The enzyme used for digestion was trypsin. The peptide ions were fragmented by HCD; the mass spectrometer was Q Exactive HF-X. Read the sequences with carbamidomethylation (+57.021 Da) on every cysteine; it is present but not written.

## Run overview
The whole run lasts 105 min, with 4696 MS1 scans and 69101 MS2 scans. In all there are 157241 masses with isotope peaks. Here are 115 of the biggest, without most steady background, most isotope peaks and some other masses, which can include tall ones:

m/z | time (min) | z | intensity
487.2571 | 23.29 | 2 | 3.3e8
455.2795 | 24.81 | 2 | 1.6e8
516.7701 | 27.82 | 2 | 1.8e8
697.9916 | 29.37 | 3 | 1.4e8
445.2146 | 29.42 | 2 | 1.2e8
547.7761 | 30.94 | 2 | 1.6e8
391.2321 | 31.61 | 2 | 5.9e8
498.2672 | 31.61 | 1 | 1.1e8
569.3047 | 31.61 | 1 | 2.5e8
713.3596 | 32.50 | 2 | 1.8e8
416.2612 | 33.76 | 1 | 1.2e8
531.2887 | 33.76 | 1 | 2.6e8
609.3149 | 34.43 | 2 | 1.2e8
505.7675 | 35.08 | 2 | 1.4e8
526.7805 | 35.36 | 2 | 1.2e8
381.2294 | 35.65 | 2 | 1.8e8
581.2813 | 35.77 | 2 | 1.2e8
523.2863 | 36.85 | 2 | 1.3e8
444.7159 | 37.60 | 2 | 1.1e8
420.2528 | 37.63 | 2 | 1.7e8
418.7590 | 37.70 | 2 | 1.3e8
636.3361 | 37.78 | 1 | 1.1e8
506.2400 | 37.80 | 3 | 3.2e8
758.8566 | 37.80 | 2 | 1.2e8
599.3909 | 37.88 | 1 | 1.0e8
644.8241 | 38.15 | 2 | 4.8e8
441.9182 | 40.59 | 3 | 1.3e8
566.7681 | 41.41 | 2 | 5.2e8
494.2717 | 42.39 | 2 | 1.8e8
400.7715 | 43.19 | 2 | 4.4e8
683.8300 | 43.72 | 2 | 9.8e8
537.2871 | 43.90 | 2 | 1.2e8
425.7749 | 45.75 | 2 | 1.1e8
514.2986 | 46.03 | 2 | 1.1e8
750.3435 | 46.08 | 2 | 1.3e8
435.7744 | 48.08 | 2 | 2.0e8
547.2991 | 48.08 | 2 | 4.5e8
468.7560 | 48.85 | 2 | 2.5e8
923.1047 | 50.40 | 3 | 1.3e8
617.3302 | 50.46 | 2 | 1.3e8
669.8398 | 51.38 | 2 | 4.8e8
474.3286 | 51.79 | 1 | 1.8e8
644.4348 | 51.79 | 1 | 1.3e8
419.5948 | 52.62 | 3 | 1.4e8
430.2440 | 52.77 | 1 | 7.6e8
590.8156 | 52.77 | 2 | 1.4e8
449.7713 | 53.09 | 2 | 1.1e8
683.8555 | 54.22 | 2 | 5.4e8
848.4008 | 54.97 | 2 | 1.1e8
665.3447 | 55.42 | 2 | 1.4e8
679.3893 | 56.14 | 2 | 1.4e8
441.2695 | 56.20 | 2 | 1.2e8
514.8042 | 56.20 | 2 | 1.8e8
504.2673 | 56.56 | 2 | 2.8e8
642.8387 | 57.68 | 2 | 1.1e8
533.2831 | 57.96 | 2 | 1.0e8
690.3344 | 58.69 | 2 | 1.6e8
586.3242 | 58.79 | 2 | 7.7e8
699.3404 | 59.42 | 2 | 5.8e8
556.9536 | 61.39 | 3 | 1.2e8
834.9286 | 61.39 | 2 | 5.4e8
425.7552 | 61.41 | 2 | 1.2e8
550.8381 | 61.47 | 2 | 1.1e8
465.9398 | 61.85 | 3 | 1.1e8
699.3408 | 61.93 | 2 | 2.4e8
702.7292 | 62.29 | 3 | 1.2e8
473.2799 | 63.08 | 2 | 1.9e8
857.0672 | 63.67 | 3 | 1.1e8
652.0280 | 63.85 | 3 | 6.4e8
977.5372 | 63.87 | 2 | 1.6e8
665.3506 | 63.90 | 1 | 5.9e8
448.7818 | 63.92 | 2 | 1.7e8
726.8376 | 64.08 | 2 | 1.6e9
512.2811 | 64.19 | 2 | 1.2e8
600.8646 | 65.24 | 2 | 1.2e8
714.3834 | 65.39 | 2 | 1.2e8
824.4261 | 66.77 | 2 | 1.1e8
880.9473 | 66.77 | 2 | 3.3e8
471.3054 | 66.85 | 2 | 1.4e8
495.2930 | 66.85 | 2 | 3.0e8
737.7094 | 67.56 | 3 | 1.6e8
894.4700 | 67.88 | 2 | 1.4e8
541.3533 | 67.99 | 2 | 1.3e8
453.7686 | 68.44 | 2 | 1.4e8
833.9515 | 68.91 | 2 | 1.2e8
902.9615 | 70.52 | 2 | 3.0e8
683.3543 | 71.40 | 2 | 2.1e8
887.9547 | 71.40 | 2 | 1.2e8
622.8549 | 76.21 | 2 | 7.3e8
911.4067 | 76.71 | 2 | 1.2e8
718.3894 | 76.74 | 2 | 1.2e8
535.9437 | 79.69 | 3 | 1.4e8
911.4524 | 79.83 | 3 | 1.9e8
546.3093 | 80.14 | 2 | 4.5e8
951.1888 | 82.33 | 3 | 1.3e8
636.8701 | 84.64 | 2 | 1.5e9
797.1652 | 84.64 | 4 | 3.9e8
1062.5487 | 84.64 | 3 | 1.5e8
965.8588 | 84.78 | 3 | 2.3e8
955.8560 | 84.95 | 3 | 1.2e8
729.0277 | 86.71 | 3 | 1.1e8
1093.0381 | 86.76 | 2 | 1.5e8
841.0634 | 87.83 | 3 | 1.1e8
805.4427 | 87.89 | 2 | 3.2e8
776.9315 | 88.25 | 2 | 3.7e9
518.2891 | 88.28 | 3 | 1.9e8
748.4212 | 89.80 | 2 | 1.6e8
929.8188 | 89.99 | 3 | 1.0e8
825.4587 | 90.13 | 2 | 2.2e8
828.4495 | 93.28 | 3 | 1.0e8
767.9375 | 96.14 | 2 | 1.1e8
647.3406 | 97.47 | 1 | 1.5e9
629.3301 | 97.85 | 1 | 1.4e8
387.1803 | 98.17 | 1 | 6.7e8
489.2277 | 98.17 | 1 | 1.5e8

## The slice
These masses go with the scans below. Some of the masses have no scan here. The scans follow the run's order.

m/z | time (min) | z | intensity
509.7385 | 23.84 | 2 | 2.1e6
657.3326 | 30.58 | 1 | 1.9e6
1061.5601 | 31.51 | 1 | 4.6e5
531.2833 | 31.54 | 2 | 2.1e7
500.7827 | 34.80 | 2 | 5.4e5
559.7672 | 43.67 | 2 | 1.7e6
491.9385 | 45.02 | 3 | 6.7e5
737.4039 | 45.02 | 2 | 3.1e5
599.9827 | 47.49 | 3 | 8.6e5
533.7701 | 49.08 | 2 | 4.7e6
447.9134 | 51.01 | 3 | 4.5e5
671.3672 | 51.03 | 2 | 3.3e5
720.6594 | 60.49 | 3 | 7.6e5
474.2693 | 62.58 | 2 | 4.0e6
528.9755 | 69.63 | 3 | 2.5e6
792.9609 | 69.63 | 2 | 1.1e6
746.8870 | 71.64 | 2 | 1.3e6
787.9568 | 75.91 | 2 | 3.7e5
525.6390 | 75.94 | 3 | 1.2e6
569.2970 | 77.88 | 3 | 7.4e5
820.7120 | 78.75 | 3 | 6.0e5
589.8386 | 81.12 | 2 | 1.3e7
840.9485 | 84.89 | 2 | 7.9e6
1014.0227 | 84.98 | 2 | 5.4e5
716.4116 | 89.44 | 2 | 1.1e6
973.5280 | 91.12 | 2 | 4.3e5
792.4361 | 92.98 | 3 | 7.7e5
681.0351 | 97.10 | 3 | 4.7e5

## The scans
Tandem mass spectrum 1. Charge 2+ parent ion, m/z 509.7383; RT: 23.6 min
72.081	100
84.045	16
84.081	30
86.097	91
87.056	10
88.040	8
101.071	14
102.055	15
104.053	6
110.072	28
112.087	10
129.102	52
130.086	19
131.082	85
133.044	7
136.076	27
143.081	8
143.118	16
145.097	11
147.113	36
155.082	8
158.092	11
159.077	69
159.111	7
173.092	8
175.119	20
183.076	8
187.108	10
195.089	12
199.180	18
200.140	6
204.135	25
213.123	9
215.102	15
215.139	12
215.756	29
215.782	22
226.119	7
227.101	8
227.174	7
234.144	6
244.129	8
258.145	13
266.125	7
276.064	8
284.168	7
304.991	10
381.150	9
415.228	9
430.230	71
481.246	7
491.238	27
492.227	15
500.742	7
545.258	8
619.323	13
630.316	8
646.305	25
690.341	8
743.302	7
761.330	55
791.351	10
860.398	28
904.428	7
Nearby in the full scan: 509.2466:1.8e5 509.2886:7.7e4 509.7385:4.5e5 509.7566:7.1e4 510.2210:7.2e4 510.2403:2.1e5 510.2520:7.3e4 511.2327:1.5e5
Call: SAVDTDPEGK
Match confidence: 0.99
Peak assignments:
ion	m/z
y1	147.113
y2	204.135
y4	430.230
y5	545.258
y6	646.305
y7	761.330
y8	860.398
b2	159.077
b3	258.145
y1-18	129.102
y1-17	130.086
y2-17	187.108
a2	131.082
int. VD	215.102
int. PE	227.101
immonium V	72.081
immonium E-18	84.045
immonium K-17	84.081
immonium D	88.040
immonium E	102.055

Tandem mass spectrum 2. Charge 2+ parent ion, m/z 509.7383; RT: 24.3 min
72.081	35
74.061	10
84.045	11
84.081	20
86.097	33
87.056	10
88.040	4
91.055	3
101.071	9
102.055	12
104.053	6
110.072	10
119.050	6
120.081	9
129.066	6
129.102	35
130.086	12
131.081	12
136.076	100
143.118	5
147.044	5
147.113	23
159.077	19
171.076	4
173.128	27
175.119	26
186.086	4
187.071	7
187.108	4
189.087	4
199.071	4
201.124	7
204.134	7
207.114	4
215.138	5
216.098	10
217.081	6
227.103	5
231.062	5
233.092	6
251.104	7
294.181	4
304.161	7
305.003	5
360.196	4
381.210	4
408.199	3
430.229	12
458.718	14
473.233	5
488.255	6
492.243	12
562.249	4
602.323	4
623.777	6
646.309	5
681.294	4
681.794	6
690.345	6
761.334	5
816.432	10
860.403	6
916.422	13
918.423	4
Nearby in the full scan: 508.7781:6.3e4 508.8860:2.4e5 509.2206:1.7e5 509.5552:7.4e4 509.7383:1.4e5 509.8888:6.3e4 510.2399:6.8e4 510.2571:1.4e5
The same precursor as scan 1. The peaks in common include scan 1's b2, y1, y2, y4, y6, y7 and y8.
Call: SAVDTDPEGK
Match confidence: 0.99
Peak assignments:
ion	m/z
y1	147.113
y2	204.134
y4	430.229
y6	646.309
y7	761.334
y8	860.403
b2	159.077
y1-18	129.102
y1-17	130.086
y2-17	187.108
a2	131.081
immonium V	72.081
immonium T	74.061
immonium E-18	84.045
immonium K-17	84.081
immonium D	88.040
immonium E	102.055

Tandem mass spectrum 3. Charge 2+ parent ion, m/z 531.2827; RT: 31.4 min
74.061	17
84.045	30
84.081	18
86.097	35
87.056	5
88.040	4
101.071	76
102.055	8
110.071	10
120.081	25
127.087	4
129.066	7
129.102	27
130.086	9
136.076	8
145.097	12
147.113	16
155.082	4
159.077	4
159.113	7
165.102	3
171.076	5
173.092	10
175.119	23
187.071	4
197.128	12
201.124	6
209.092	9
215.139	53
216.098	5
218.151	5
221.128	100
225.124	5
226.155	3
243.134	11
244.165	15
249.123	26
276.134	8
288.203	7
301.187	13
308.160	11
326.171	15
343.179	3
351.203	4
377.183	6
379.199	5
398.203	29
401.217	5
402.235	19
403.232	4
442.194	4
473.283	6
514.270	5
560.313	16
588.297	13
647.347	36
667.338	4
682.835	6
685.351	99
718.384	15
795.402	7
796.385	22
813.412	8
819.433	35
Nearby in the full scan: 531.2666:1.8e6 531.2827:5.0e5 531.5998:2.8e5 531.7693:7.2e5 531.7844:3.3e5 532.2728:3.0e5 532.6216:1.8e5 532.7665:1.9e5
Call: EITASSGQIR
Match confidence: 0.98
Peak assignments:
ion	m/z
y1	175.119
y2	288.203
y4	473.283
y5	560.313
y6	647.347
y7	718.384
y8	819.433
b2	243.134
y8-18(2+)	401.217
b2-18	225.124
b3-18	326.171
a1	102.055
a2	215.139
immonium T	74.061
immonium E-18	84.045
immonium L/I	86.097
immonium Q	101.071

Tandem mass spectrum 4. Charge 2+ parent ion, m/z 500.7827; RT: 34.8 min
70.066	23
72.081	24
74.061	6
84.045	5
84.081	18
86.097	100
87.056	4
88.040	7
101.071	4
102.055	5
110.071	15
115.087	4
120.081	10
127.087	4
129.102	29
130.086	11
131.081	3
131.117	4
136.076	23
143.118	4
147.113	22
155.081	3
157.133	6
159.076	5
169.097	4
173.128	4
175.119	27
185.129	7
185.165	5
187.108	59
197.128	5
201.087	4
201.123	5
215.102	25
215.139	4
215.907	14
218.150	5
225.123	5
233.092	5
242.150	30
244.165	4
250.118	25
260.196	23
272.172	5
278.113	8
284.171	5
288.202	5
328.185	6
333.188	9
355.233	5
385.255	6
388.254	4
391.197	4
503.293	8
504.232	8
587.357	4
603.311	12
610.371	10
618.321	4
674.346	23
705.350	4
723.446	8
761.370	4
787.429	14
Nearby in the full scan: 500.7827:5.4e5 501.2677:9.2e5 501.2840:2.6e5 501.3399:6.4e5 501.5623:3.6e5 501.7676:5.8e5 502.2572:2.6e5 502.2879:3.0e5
Call: NYIVQVHK
Match confidence: 0.95
Peak assignments:
ion	m/z
y1	147.113
y2	284.171
y5	610.371
y6	723.446
b2	278.113
b3	391.197
b5	618.321
y1-18	129.102
y1-17	130.086
a1	87.056
a2	250.118
immonium V	72.081
immonium Q-17	84.045
immonium K-17	84.081
immonium L/I	86.097
immonium Q	101.071
immonium H	110.071
immonium Y	136.076
Likely co-fragmented peptide: DVIAVNQDK, charge 2, m/z 501.27; its peaks: b2 215.102, b3 328.185, y5 603.311, y6 674.346, y7 787.429

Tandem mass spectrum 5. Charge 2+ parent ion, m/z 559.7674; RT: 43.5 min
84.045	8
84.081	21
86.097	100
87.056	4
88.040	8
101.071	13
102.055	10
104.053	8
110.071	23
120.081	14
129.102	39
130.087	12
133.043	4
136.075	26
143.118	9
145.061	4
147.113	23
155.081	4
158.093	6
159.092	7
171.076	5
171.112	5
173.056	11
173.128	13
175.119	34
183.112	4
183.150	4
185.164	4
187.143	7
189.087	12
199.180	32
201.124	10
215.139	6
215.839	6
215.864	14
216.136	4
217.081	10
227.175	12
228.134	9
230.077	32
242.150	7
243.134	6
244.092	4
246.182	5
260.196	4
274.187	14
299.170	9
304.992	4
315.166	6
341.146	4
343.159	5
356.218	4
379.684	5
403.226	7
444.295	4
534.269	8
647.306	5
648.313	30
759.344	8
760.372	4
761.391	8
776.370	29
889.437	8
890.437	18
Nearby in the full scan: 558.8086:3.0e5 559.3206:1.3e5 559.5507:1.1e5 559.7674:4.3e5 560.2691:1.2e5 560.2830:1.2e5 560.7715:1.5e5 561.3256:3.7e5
Call: DGGLQNMEVR
Match confidence: 0.99
Peak assignments:
ion	m/z
y1	175.119
y2	274.187
y3	403.226
y4	534.269
y5	648.313
y6	776.370
b2	173.056
b3	230.077
b4	343.159
y1-17	158.093
y6-17	759.344
y6-18(2+)	379.684
a1	88.040
a2	145.061
a4	315.166
int. GGL	228.134
int. GLQ	299.170
immonium E-18	84.045
immonium L/I	86.097
immonium N	87.056
immonium Q	101.071
immonium E	102.055
immonium M	104.053

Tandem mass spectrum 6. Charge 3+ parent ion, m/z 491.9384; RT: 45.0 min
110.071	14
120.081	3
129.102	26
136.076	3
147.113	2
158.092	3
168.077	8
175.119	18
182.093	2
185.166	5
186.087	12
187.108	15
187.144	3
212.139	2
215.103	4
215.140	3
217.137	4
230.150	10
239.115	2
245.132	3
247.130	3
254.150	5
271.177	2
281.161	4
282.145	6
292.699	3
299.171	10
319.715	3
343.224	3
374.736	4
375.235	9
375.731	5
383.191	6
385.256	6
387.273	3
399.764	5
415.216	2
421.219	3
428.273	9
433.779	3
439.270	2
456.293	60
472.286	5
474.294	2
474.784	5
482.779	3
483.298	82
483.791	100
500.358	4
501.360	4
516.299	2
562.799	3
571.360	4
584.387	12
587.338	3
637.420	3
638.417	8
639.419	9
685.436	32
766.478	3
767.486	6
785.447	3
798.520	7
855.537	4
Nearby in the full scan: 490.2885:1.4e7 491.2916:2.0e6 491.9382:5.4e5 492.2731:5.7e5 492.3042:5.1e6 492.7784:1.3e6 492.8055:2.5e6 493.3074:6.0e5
Call: LVHTLEGHAMPIR
Match confidence: 0.90
Peak assignments:
ion	m/z
y1	175.119
y3	385.256
y4	516.299
y5	587.338
y10(2+)	562.799
y11(3+)	421.219
y1-17	158.092
y2-17	271.177
a2	185.166
immonium H	110.071

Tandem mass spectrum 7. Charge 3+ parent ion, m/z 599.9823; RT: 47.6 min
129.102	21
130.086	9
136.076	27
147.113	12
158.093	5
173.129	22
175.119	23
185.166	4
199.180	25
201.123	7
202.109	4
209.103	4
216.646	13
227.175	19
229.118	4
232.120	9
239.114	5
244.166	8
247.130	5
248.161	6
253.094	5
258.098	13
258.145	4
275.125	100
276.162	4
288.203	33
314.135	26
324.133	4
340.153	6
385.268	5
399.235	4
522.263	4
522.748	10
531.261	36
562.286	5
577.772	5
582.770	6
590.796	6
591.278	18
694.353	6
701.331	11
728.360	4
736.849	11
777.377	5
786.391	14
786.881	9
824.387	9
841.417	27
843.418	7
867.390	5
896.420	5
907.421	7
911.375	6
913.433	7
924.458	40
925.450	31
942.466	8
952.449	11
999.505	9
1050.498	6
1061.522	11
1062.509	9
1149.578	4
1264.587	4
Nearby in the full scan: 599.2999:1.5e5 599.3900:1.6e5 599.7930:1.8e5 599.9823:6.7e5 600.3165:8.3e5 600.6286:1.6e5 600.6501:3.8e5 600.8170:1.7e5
Call: ILVAHDVHTCYQLTK
Match confidence: 0.99
Peak assignments:
ion	m/z
y1	147.113
y2	248.161
y7	913.433
y8	1050.498
y9	1149.578
y10	1264.587
y11(2+)	701.331
y12(2+)	736.849
y13(2+)	786.391
y14(3+)	562.286
b2	227.175
y1-18	129.102
y1-17	130.086
y7-17	896.420
y13-18(2+)	777.377
a2	199.180
immonium Y	136.076

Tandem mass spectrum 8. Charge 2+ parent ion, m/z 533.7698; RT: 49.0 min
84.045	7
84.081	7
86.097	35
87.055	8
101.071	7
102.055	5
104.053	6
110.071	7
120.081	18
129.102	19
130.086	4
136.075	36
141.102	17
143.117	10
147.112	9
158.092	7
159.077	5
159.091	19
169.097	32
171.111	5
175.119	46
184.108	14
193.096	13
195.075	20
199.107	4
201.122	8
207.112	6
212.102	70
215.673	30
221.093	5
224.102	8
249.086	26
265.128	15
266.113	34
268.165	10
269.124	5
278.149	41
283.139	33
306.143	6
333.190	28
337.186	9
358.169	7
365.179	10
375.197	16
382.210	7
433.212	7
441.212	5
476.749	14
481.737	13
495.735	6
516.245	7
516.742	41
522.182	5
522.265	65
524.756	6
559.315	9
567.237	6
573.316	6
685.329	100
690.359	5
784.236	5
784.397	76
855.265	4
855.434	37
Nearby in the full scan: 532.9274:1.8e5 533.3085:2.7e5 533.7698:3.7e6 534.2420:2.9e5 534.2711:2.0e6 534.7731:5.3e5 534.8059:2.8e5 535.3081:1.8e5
Call: NPAVYFAER
Match confidence: 0.99
Peak assignments:
ion	m/z
y1	175.119
y3	375.197
y4	522.265
y5	685.329
y6	784.397
y7	855.434
y8(2+)	476.749
b2	212.102
b3	283.139
b4	382.210
y1-17	158.092
y3-17	358.169
b2-17	195.075
b3-18	265.128
b3-17	266.113
b4-17	365.179
a1	87.055
a2	184.108
int. PA-28	141.102
int. AV-28	143.117
int. PA	169.097
int. AV	171.111
int. PAV	268.165
immonium E-18	84.045
immonium E	102.055
immonium F	120.081
immonium Y	136.075

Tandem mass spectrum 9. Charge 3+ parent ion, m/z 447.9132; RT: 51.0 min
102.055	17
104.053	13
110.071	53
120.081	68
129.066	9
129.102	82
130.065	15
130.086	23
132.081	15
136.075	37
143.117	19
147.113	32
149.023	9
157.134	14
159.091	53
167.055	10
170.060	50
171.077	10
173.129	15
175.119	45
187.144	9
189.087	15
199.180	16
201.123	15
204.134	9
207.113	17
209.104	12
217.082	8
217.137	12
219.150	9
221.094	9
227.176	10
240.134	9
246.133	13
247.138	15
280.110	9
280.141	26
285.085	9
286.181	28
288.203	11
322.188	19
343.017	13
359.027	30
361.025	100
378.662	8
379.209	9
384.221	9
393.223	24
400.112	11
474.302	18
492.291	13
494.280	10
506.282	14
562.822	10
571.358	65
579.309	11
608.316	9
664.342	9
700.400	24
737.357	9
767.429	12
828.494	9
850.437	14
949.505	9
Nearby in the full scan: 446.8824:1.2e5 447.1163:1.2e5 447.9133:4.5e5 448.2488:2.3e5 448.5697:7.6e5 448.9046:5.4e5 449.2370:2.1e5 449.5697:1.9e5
Call: IAAHVLENTAFR
Match confidence: 0.99
Peak assignments:
ion	m/z
y1	175.119
y2	322.188
y4	494.280
y5	608.316
y6	737.357
y7	850.437
y10(2+)	579.309
b4	393.223
b5	492.291
b9	949.505
a2	157.134
int. AAH	280.141
int. AAHV	379.209
immonium E	102.055
immonium H	110.071
immonium F	120.081

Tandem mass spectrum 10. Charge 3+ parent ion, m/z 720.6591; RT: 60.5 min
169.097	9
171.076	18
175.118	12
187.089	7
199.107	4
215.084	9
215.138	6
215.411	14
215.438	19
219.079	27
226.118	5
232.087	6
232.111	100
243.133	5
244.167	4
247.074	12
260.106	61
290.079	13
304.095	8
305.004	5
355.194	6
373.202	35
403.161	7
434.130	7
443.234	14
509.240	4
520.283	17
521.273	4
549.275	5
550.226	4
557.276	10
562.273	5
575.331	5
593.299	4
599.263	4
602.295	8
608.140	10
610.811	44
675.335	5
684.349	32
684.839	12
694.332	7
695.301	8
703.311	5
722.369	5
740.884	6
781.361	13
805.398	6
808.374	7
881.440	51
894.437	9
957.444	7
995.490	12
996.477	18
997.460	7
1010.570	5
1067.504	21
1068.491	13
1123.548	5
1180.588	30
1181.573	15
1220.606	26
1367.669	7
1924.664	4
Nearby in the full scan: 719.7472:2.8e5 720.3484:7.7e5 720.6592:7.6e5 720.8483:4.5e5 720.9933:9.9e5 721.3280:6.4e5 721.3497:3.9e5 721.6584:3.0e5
Call: DMGSCEIFPQTLSHNPNGR
Match confidence: 0.99
Peak assignments:
ion	m/z
y1	175.118
y4	443.234
y5	557.276
y6	694.332
y7	781.361
y8	894.437
y9	995.490
y10	1123.548
y10(2+)	562.273
y11	1220.606
y11(2+)	610.811
y12	1367.669
y12(2+)	684.349
y13(2+)	740.884
y14(2+)	805.398
y17(2+)	957.444
b2	247.074
b3	304.095
y11-17(2+)	602.295
y12-18(2+)	675.335
a2	219.079
int. CEI	403.161
int. GSCE	434.130
int. CEIF	550.226

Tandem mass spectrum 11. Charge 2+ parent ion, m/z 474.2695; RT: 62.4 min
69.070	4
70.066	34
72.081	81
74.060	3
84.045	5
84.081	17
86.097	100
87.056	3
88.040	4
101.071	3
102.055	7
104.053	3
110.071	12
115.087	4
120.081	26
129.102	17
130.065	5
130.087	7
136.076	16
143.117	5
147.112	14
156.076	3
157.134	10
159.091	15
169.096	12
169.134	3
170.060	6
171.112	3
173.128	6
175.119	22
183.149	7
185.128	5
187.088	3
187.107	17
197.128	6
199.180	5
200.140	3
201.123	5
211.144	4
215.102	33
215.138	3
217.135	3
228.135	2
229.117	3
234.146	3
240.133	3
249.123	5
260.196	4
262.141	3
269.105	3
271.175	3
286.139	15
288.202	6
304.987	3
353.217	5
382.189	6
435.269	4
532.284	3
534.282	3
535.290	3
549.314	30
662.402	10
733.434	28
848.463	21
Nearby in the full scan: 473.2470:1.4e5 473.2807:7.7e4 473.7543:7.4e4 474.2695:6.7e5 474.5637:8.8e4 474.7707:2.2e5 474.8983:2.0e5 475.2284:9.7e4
Call: VDAINFIR
Match confidence: 0.99
Peak assignments:
ion	m/z
y1	175.119
y2	288.202
y3	435.269
y4	549.314
y5	662.402
y6	733.434
y7	848.463
b2	215.102
b3	286.139
y2-17	271.175
y4-17	532.284
a2	187.107
int. AI-28	157.134
int. AI	185.128
int. IN-28	200.140
int. IN	228.135
immonium V	72.081
immonium L/I	86.097
immonium N	87.056
immonium D	88.040
immonium F	120.081

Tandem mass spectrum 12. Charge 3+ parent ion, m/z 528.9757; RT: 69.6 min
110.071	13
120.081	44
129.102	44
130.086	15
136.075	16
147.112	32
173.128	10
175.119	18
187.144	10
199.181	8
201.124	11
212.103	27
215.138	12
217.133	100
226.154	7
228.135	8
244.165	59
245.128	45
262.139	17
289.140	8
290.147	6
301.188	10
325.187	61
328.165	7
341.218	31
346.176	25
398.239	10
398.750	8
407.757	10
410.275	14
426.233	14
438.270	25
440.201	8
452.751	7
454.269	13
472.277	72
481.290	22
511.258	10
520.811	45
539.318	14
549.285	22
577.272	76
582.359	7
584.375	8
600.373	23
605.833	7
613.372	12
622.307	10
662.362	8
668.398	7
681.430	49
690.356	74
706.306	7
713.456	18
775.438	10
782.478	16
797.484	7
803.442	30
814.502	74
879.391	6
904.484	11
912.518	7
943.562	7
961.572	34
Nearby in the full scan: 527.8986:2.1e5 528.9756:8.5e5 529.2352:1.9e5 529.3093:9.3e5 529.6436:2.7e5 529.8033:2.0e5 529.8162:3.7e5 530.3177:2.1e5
Call: QRYEILTPNLIPK
Match confidence: 0.99
Peak assignments:
ion	m/z
y1	147.112
y2	244.165
y5	584.375
y6	681.430
y6(2+)	341.218
y7	782.478
b4	577.272
b4(2+)	289.140
b5	690.356
b6	803.442
b7	904.484
b7(2+)	452.751
y1-18	129.102
y1-17	130.086
y2-18	226.154
b9-18(2+)	549.285
b10-18(2+)	605.833
a5	662.362
int. PNL	325.187
int. LTPN	426.233
int. PNLI	438.270
immonium Y	136.075

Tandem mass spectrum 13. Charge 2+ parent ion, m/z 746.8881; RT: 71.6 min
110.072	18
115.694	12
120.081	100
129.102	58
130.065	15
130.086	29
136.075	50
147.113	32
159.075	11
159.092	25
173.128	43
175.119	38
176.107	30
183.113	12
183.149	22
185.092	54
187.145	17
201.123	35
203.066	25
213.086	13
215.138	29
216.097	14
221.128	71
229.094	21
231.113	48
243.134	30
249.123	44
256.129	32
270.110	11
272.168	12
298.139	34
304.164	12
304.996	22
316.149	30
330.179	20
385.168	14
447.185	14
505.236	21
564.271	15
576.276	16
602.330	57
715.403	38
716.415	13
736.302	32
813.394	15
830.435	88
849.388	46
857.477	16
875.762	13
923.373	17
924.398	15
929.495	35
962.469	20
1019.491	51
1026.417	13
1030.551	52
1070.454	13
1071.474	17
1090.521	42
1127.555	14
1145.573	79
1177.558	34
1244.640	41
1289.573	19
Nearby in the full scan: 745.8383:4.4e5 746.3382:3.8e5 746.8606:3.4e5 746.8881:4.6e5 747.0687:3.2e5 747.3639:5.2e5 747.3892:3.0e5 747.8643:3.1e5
Call: FTVDTVDIGQLER
Match confidence: 0.99
Peak assignments:
ion	m/z
y1	175.119
y2	304.164
y5	602.330
y6	715.403
y7	830.435
y8	929.495
y9	1030.551
y10	1145.573
y11	1244.640
b2	249.123
b5	564.271
y10-18	1127.555
b2-18	231.113
b3-18	330.179
a2	221.128
immonium F	120.081
Likely co-fragmented peptide: DSLSAGIICAGWDK, charge 2, m/z 746.86; its peaks: y1 147.113, b2 203.066, b3 316.149, y4 505.236, y5 576.276, y6 736.302, y7 849.388, y8 962.469, y9 1019.491, y11 1177.558

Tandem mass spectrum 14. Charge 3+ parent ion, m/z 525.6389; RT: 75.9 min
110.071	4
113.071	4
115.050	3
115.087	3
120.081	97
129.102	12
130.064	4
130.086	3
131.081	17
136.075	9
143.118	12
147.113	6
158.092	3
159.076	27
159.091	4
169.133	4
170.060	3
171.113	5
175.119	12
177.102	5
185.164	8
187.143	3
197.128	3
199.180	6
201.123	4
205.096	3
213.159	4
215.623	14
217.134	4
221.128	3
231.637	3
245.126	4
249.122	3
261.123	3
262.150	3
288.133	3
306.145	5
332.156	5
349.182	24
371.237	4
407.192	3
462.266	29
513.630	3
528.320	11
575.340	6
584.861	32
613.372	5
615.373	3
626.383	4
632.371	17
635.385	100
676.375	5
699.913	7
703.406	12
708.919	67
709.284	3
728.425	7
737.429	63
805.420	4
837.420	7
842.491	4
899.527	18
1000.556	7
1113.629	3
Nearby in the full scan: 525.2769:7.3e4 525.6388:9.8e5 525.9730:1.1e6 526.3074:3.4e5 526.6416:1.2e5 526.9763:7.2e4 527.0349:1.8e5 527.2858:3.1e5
Call: TGFTLRPVAGLLSSR
Match confidence: 0.99
Peak assignments:
ion	m/z
y1	175.119
y2	262.150
y3	349.182
y4	462.266
y4(2+)	231.637
y6	632.371
y7	703.406
y9	899.527
y10(2+)	528.320
y11(2+)	584.861
y12(2+)	635.385
y13(2+)	708.919
y14(2+)	737.429
b2	159.076
b3	306.145
b4	407.192
b6	676.375
b10	1000.556
y1-17	158.092
y2-17	245.126
y3-17	332.156
y12-18(2+)	626.383
y13-18(2+)	699.913
y14-18(2+)	728.425
b3-18	288.133
a2	131.081
int. VA-28	143.118
int. PV-28	169.133
int. VA	171.113
int. GF-28	177.102
int. PV	197.128
int. LS	201.123
int. GF	205.096
int. FT-28	221.128
int. FT	249.122
int. TLR	371.237
immonium F	120.081

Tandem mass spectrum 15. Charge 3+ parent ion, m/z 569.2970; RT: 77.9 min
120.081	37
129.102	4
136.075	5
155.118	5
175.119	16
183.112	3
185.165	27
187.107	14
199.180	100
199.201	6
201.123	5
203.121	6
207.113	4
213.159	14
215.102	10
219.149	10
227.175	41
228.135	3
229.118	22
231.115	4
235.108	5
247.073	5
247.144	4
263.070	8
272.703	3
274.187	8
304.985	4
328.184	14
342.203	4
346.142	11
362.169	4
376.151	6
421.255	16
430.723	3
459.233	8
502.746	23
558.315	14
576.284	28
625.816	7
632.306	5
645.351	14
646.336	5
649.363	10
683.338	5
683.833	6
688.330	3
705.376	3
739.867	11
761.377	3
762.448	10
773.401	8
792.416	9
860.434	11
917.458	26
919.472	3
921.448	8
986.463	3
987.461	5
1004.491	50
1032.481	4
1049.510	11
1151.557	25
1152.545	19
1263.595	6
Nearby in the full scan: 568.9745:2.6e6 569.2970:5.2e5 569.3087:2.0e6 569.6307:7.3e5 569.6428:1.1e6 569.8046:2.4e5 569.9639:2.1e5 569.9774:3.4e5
Call: LVVMDVQESFHFVR
Match confidence: 0.99
Peak assignments:
ion	m/z
y1	175.119
y2	274.187
y3	421.255
y4	558.315
y5	705.376
y6	792.416
y7	921.448
y8	1049.510
y10	1263.595
y10(2+)	632.306
b2	213.159
y8-17	1032.481
a2	185.165
int. VMD	346.142
immonium F	120.081

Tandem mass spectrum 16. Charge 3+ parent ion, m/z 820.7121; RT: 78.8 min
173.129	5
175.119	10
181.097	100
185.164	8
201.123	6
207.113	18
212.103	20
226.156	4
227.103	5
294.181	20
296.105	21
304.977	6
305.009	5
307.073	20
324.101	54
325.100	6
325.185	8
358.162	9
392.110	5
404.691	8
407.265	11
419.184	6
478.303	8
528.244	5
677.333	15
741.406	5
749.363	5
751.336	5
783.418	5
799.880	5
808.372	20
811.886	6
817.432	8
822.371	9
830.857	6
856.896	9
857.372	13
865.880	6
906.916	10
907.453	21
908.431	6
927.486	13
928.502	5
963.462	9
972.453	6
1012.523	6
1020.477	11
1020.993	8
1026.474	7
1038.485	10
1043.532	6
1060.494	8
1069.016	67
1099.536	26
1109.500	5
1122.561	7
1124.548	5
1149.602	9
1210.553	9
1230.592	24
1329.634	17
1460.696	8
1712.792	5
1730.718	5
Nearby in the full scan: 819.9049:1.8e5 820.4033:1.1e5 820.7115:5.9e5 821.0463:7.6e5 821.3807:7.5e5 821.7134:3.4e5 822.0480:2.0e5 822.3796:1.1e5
Call: YCPNLTGGHMVMGDSFNTALFK
Match confidence: 0.99
Peak assignments:
ion	m/z
y2	294.181
y3	407.265
y4	478.303
y8	927.486
y10	1099.536
y11	1230.592
y12	1329.634
y13	1460.696
y17(2+)	906.916
y18(2+)	963.462
y19(2+)	1020.477
y20(2+)	1069.016
b2	324.101
y20-17(2+)	1060.494
a2	296.105
int. PNL	325.185

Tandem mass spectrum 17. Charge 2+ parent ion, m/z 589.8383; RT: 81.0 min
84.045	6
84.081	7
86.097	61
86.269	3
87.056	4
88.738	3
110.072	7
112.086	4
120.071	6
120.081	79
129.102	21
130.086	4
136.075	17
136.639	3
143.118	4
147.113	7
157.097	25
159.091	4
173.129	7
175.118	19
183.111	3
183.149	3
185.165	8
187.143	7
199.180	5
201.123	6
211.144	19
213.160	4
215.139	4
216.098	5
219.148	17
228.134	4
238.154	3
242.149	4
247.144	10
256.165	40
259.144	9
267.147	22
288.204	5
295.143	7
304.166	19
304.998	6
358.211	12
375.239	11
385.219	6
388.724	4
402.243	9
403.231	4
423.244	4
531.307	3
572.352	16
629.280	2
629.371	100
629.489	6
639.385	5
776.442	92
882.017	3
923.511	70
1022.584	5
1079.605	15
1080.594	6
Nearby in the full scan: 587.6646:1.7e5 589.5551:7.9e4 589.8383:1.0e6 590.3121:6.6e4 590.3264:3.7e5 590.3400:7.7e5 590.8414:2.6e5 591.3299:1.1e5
Call: VGVFFGGINIR
Match confidence: 0.99
Peak assignments:
ion	m/z
y1	175.118
y2	288.204
y3	402.243
y5	572.352
y6	629.371
y7	776.442
y7(2+)	388.724
y8	923.511
y9	1022.584
y10	1079.605
b2	157.097
b3	256.165
b4	403.231
b3-18	238.154
b4-18	385.219
a2	129.102
a4	375.239
int. VF-28	219.148
int. IN	228.134
int. VF	247.144
int. FF-28	267.147
int. FF	295.143
int. GVF	304.166
immonium L/I	86.097
immonium N	87.056
immonium R-17	112.086
immonium F	120.081

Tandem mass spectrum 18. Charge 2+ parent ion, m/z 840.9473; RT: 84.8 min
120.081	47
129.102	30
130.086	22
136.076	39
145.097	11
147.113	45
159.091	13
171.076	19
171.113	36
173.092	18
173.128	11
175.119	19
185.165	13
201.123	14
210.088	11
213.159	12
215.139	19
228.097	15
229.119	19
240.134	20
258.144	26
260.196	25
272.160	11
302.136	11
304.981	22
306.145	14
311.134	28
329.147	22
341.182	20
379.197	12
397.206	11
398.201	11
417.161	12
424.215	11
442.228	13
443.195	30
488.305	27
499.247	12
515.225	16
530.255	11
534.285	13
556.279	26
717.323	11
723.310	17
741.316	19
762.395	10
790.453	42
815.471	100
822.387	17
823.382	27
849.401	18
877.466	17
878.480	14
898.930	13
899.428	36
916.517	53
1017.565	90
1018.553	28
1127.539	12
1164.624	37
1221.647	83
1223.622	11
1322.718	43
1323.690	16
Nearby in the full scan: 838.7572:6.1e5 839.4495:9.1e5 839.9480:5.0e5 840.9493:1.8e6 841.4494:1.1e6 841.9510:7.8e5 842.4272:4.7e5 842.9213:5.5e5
Call: no reliable match

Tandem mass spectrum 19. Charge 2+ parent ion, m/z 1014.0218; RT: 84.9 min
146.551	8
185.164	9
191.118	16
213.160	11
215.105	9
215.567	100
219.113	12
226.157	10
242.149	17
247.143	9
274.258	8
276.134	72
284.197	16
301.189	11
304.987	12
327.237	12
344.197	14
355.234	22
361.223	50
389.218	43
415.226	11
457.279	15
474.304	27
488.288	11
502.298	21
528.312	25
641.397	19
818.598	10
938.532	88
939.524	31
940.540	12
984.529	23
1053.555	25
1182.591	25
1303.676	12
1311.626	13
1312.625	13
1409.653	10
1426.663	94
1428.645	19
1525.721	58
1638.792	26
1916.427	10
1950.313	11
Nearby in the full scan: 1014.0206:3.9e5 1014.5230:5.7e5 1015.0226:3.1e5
Call: FAGLLVDEEDPAEIINGPK
Match confidence: 0.99
Peak assignments:
ion	m/z
y3	301.189
y4	415.226
y5	528.312
y6	641.397
y9	938.532
y10	1053.555
y11	1182.591
y12	1311.626
y13	1426.663
y14	1525.721
y15	1638.792
b2	219.113
b3	276.134
b4	389.218
b5	502.298
y13-17	1409.653
a2	191.118
a4	361.223
a5	474.304
int. LV-28	185.164
int. LV	213.160
int. AGL	242.149
int. GLL	284.197
int. AGLL	355.234
y12+i	1312.625

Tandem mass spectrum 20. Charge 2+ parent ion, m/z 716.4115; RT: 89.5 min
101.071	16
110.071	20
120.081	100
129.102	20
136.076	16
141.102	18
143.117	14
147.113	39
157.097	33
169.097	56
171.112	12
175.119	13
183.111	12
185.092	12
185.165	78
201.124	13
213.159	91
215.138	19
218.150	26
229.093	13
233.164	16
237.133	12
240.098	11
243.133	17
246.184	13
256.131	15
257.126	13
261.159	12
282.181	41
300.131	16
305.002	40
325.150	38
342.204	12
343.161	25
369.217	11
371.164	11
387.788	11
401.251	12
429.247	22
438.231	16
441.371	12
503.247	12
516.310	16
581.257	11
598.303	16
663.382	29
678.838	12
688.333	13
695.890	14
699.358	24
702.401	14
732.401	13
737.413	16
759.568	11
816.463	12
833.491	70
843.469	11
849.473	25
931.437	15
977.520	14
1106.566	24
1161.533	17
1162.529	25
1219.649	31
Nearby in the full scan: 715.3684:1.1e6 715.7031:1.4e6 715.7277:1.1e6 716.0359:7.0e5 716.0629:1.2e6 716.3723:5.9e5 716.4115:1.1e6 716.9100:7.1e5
Call: LVLEQFDDLLVK
Match confidence: 0.90
Peak assignments:
ion	m/z
y1	147.113
y2	246.184
y6	702.401
y7	849.473
y8	977.520
y9	1106.566
y10	1219.649
b2	213.159
y1-18	129.102
a2	185.165
int. VLE	342.204
immonium Q	101.071
immonium F	120.081

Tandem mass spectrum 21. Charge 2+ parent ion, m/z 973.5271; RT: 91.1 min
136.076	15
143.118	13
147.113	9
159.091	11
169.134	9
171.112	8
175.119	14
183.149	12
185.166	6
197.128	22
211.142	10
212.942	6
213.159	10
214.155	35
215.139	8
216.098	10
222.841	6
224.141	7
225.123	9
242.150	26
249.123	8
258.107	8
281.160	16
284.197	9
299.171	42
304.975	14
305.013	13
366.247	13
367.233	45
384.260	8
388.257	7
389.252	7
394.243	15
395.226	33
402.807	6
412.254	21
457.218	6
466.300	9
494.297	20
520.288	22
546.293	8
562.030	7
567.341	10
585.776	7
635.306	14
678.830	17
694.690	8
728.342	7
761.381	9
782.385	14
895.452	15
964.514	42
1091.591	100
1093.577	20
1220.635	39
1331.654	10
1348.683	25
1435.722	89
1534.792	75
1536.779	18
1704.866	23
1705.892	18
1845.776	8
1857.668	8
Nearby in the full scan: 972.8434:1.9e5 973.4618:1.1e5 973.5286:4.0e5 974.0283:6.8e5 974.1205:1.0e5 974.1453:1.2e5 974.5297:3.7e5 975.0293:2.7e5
Call: QIGIVSQEPVLFDMTIR
Match confidence: 0.99
Peak assignments:
ion	m/z
y1	175.119
y3	389.252
y4	520.288
y6	782.385
y9	1091.591
y9(2+)	546.293
y10	1220.635
y11	1348.683
y12	1435.722
y13	1534.792
b2	242.150
b3	299.171
b4	412.254
y11-17	1331.654
b2-18	224.141
b2-17	225.123
b3-18	281.160
b4-18	394.243
b4-17	395.226
b5-17	494.297
a2	214.155
a4	384.260
precursor-18(2+)	964.514
int. IG-28	143.118
int. PV-28	169.134
int. IG	171.112
int. IV-28	185.166
int. PV	197.128
int. IV	213.159
int. TI	215.139
int. SQ	216.098
int. QE	258.107
int. IGI	284.197

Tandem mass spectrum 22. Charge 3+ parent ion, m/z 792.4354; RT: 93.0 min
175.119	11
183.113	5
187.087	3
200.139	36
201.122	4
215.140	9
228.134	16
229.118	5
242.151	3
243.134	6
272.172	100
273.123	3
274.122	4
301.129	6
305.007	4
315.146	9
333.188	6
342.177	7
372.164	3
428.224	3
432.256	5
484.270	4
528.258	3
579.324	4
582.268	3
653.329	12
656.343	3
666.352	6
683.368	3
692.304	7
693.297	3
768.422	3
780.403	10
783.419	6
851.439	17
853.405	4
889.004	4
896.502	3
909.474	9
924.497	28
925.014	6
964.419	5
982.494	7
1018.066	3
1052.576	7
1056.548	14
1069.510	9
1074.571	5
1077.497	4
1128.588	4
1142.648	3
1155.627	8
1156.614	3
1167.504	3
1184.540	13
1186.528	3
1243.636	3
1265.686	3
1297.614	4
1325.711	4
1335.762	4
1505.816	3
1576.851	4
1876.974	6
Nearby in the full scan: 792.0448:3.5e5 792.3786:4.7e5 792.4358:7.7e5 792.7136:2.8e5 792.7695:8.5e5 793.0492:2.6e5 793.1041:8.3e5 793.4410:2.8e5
Call: NINWAQLEAGLIKPPFVPDPR
Match confidence: 0.99
Peak assignments:
ion	m/z
y1	175.119
y2	272.172
y8	924.497
y9	1052.576
y12	1335.762
y14(2+)	768.422
y16(2+)	889.004
y19(2+)	1074.571
b2	228.134
b3	342.177
b4	528.258
b5-17	582.268
a2	200.139
int. LE-28	215.140
int. QL	242.151
int. LE	243.134
int. NW	301.129
int. NWA	372.164
int. PPFVPD	653.329
Likely co-fragmented peptide: LCDFGVSGQLIDSMANSFVGTR, charge 3, m/z 792.05; its peaks: b2 274.122, y3 333.188, y4 432.256, y5 579.324, y6 666.352, b6 692.304, y7 780.403, y8 851.439, b9 964.419, y10 1069.510, b10 1077.497, y11 1184.540, y12 1297.614

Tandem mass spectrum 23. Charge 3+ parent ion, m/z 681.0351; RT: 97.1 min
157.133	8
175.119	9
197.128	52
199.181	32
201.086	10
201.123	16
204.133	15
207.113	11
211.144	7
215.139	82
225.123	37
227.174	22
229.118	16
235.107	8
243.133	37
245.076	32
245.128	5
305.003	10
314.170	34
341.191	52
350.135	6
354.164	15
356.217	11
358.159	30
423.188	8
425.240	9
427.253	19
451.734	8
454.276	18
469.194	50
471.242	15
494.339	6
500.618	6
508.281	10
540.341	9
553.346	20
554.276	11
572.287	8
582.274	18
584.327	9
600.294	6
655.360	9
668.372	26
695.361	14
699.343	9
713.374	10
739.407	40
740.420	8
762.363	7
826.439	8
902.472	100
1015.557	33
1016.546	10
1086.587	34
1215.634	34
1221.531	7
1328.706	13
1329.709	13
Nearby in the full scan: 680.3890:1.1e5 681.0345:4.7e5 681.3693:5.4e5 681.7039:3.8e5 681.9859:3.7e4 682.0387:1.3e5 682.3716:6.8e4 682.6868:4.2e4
Call: ELEDLIIEAIYADVIHGK
Match confidence: 0.99
Peak assignments:
ion	m/z
y2	204.133
y3	341.191
y4	454.276
y5	553.346
y6	668.372
y7	739.407
y8	902.472
y8(2+)	451.734
y9	1015.557
y9(2+)	508.281
y10	1086.587
y11	1215.634
y12	1328.706
b2	243.133
b5	600.294
b6	713.374
b2-18	225.123
b3-18	354.164
b4-18	469.194
b5-18	582.274
b6-18	695.361
a2	215.139
a5	572.287
int. LI-28	199.181
int. EA	201.086
int. DL-28	201.123
int. YA-28	207.113
int. LI	227.174
int. DL	229.118
int. YA	235.107
int. ED	245.076
int. IEA	314.170
int. YAD	350.135
int. IIE	356.217
int. LED	358.159
int. IIEA	427.253
int. LEDL	471.242
y12+i	1329.709

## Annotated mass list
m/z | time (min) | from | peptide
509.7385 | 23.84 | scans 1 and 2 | SAVDTDPEGK
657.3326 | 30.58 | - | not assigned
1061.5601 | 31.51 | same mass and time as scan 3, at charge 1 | EITASSGQIR
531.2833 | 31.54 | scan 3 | EITASSGQIR
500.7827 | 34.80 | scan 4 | NYIVQVHK
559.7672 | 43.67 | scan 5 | DGGLQNMEVR
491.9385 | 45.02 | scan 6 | LVHTLEGHAMPIR
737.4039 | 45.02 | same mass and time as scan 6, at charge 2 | LVHTLEGHAMPIR
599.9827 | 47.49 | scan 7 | ILVAHDVHTCYQLTK
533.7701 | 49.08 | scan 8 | NPAVYFAER
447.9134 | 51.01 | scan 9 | IAAHVLENTAFR
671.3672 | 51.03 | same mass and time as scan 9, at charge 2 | IAAHVLENTAFR
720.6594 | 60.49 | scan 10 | DMGSCEIFPQTLSHNPNGR
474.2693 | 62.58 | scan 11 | VDAINFIR
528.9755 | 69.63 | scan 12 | QRYEILTPNLIPK
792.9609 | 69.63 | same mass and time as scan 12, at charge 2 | QRYEILTPNLIPK
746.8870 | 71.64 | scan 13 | FTVDTVDIGQLER
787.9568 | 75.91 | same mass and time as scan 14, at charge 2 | TGFTLRPVAGLLSSR
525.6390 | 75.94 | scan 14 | TGFTLRPVAGLLSSR
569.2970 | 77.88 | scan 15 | LVVMDVQESFHFVR
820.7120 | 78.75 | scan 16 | YCPNLTGGHMVMGDSFNTALFK
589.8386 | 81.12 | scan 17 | VGVFFGGINIR
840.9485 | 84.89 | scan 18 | not assigned
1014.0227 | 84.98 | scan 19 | FAGLLVDEEDPAEIINGPK
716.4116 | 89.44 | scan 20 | LVLEQFDDLLVK
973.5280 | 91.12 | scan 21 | QIGIVSQEPVLFDMTIR
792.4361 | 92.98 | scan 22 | NINWAQLEAGLIKPPFVPDPR
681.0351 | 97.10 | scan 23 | ELEDLIIEAIYADVIHGK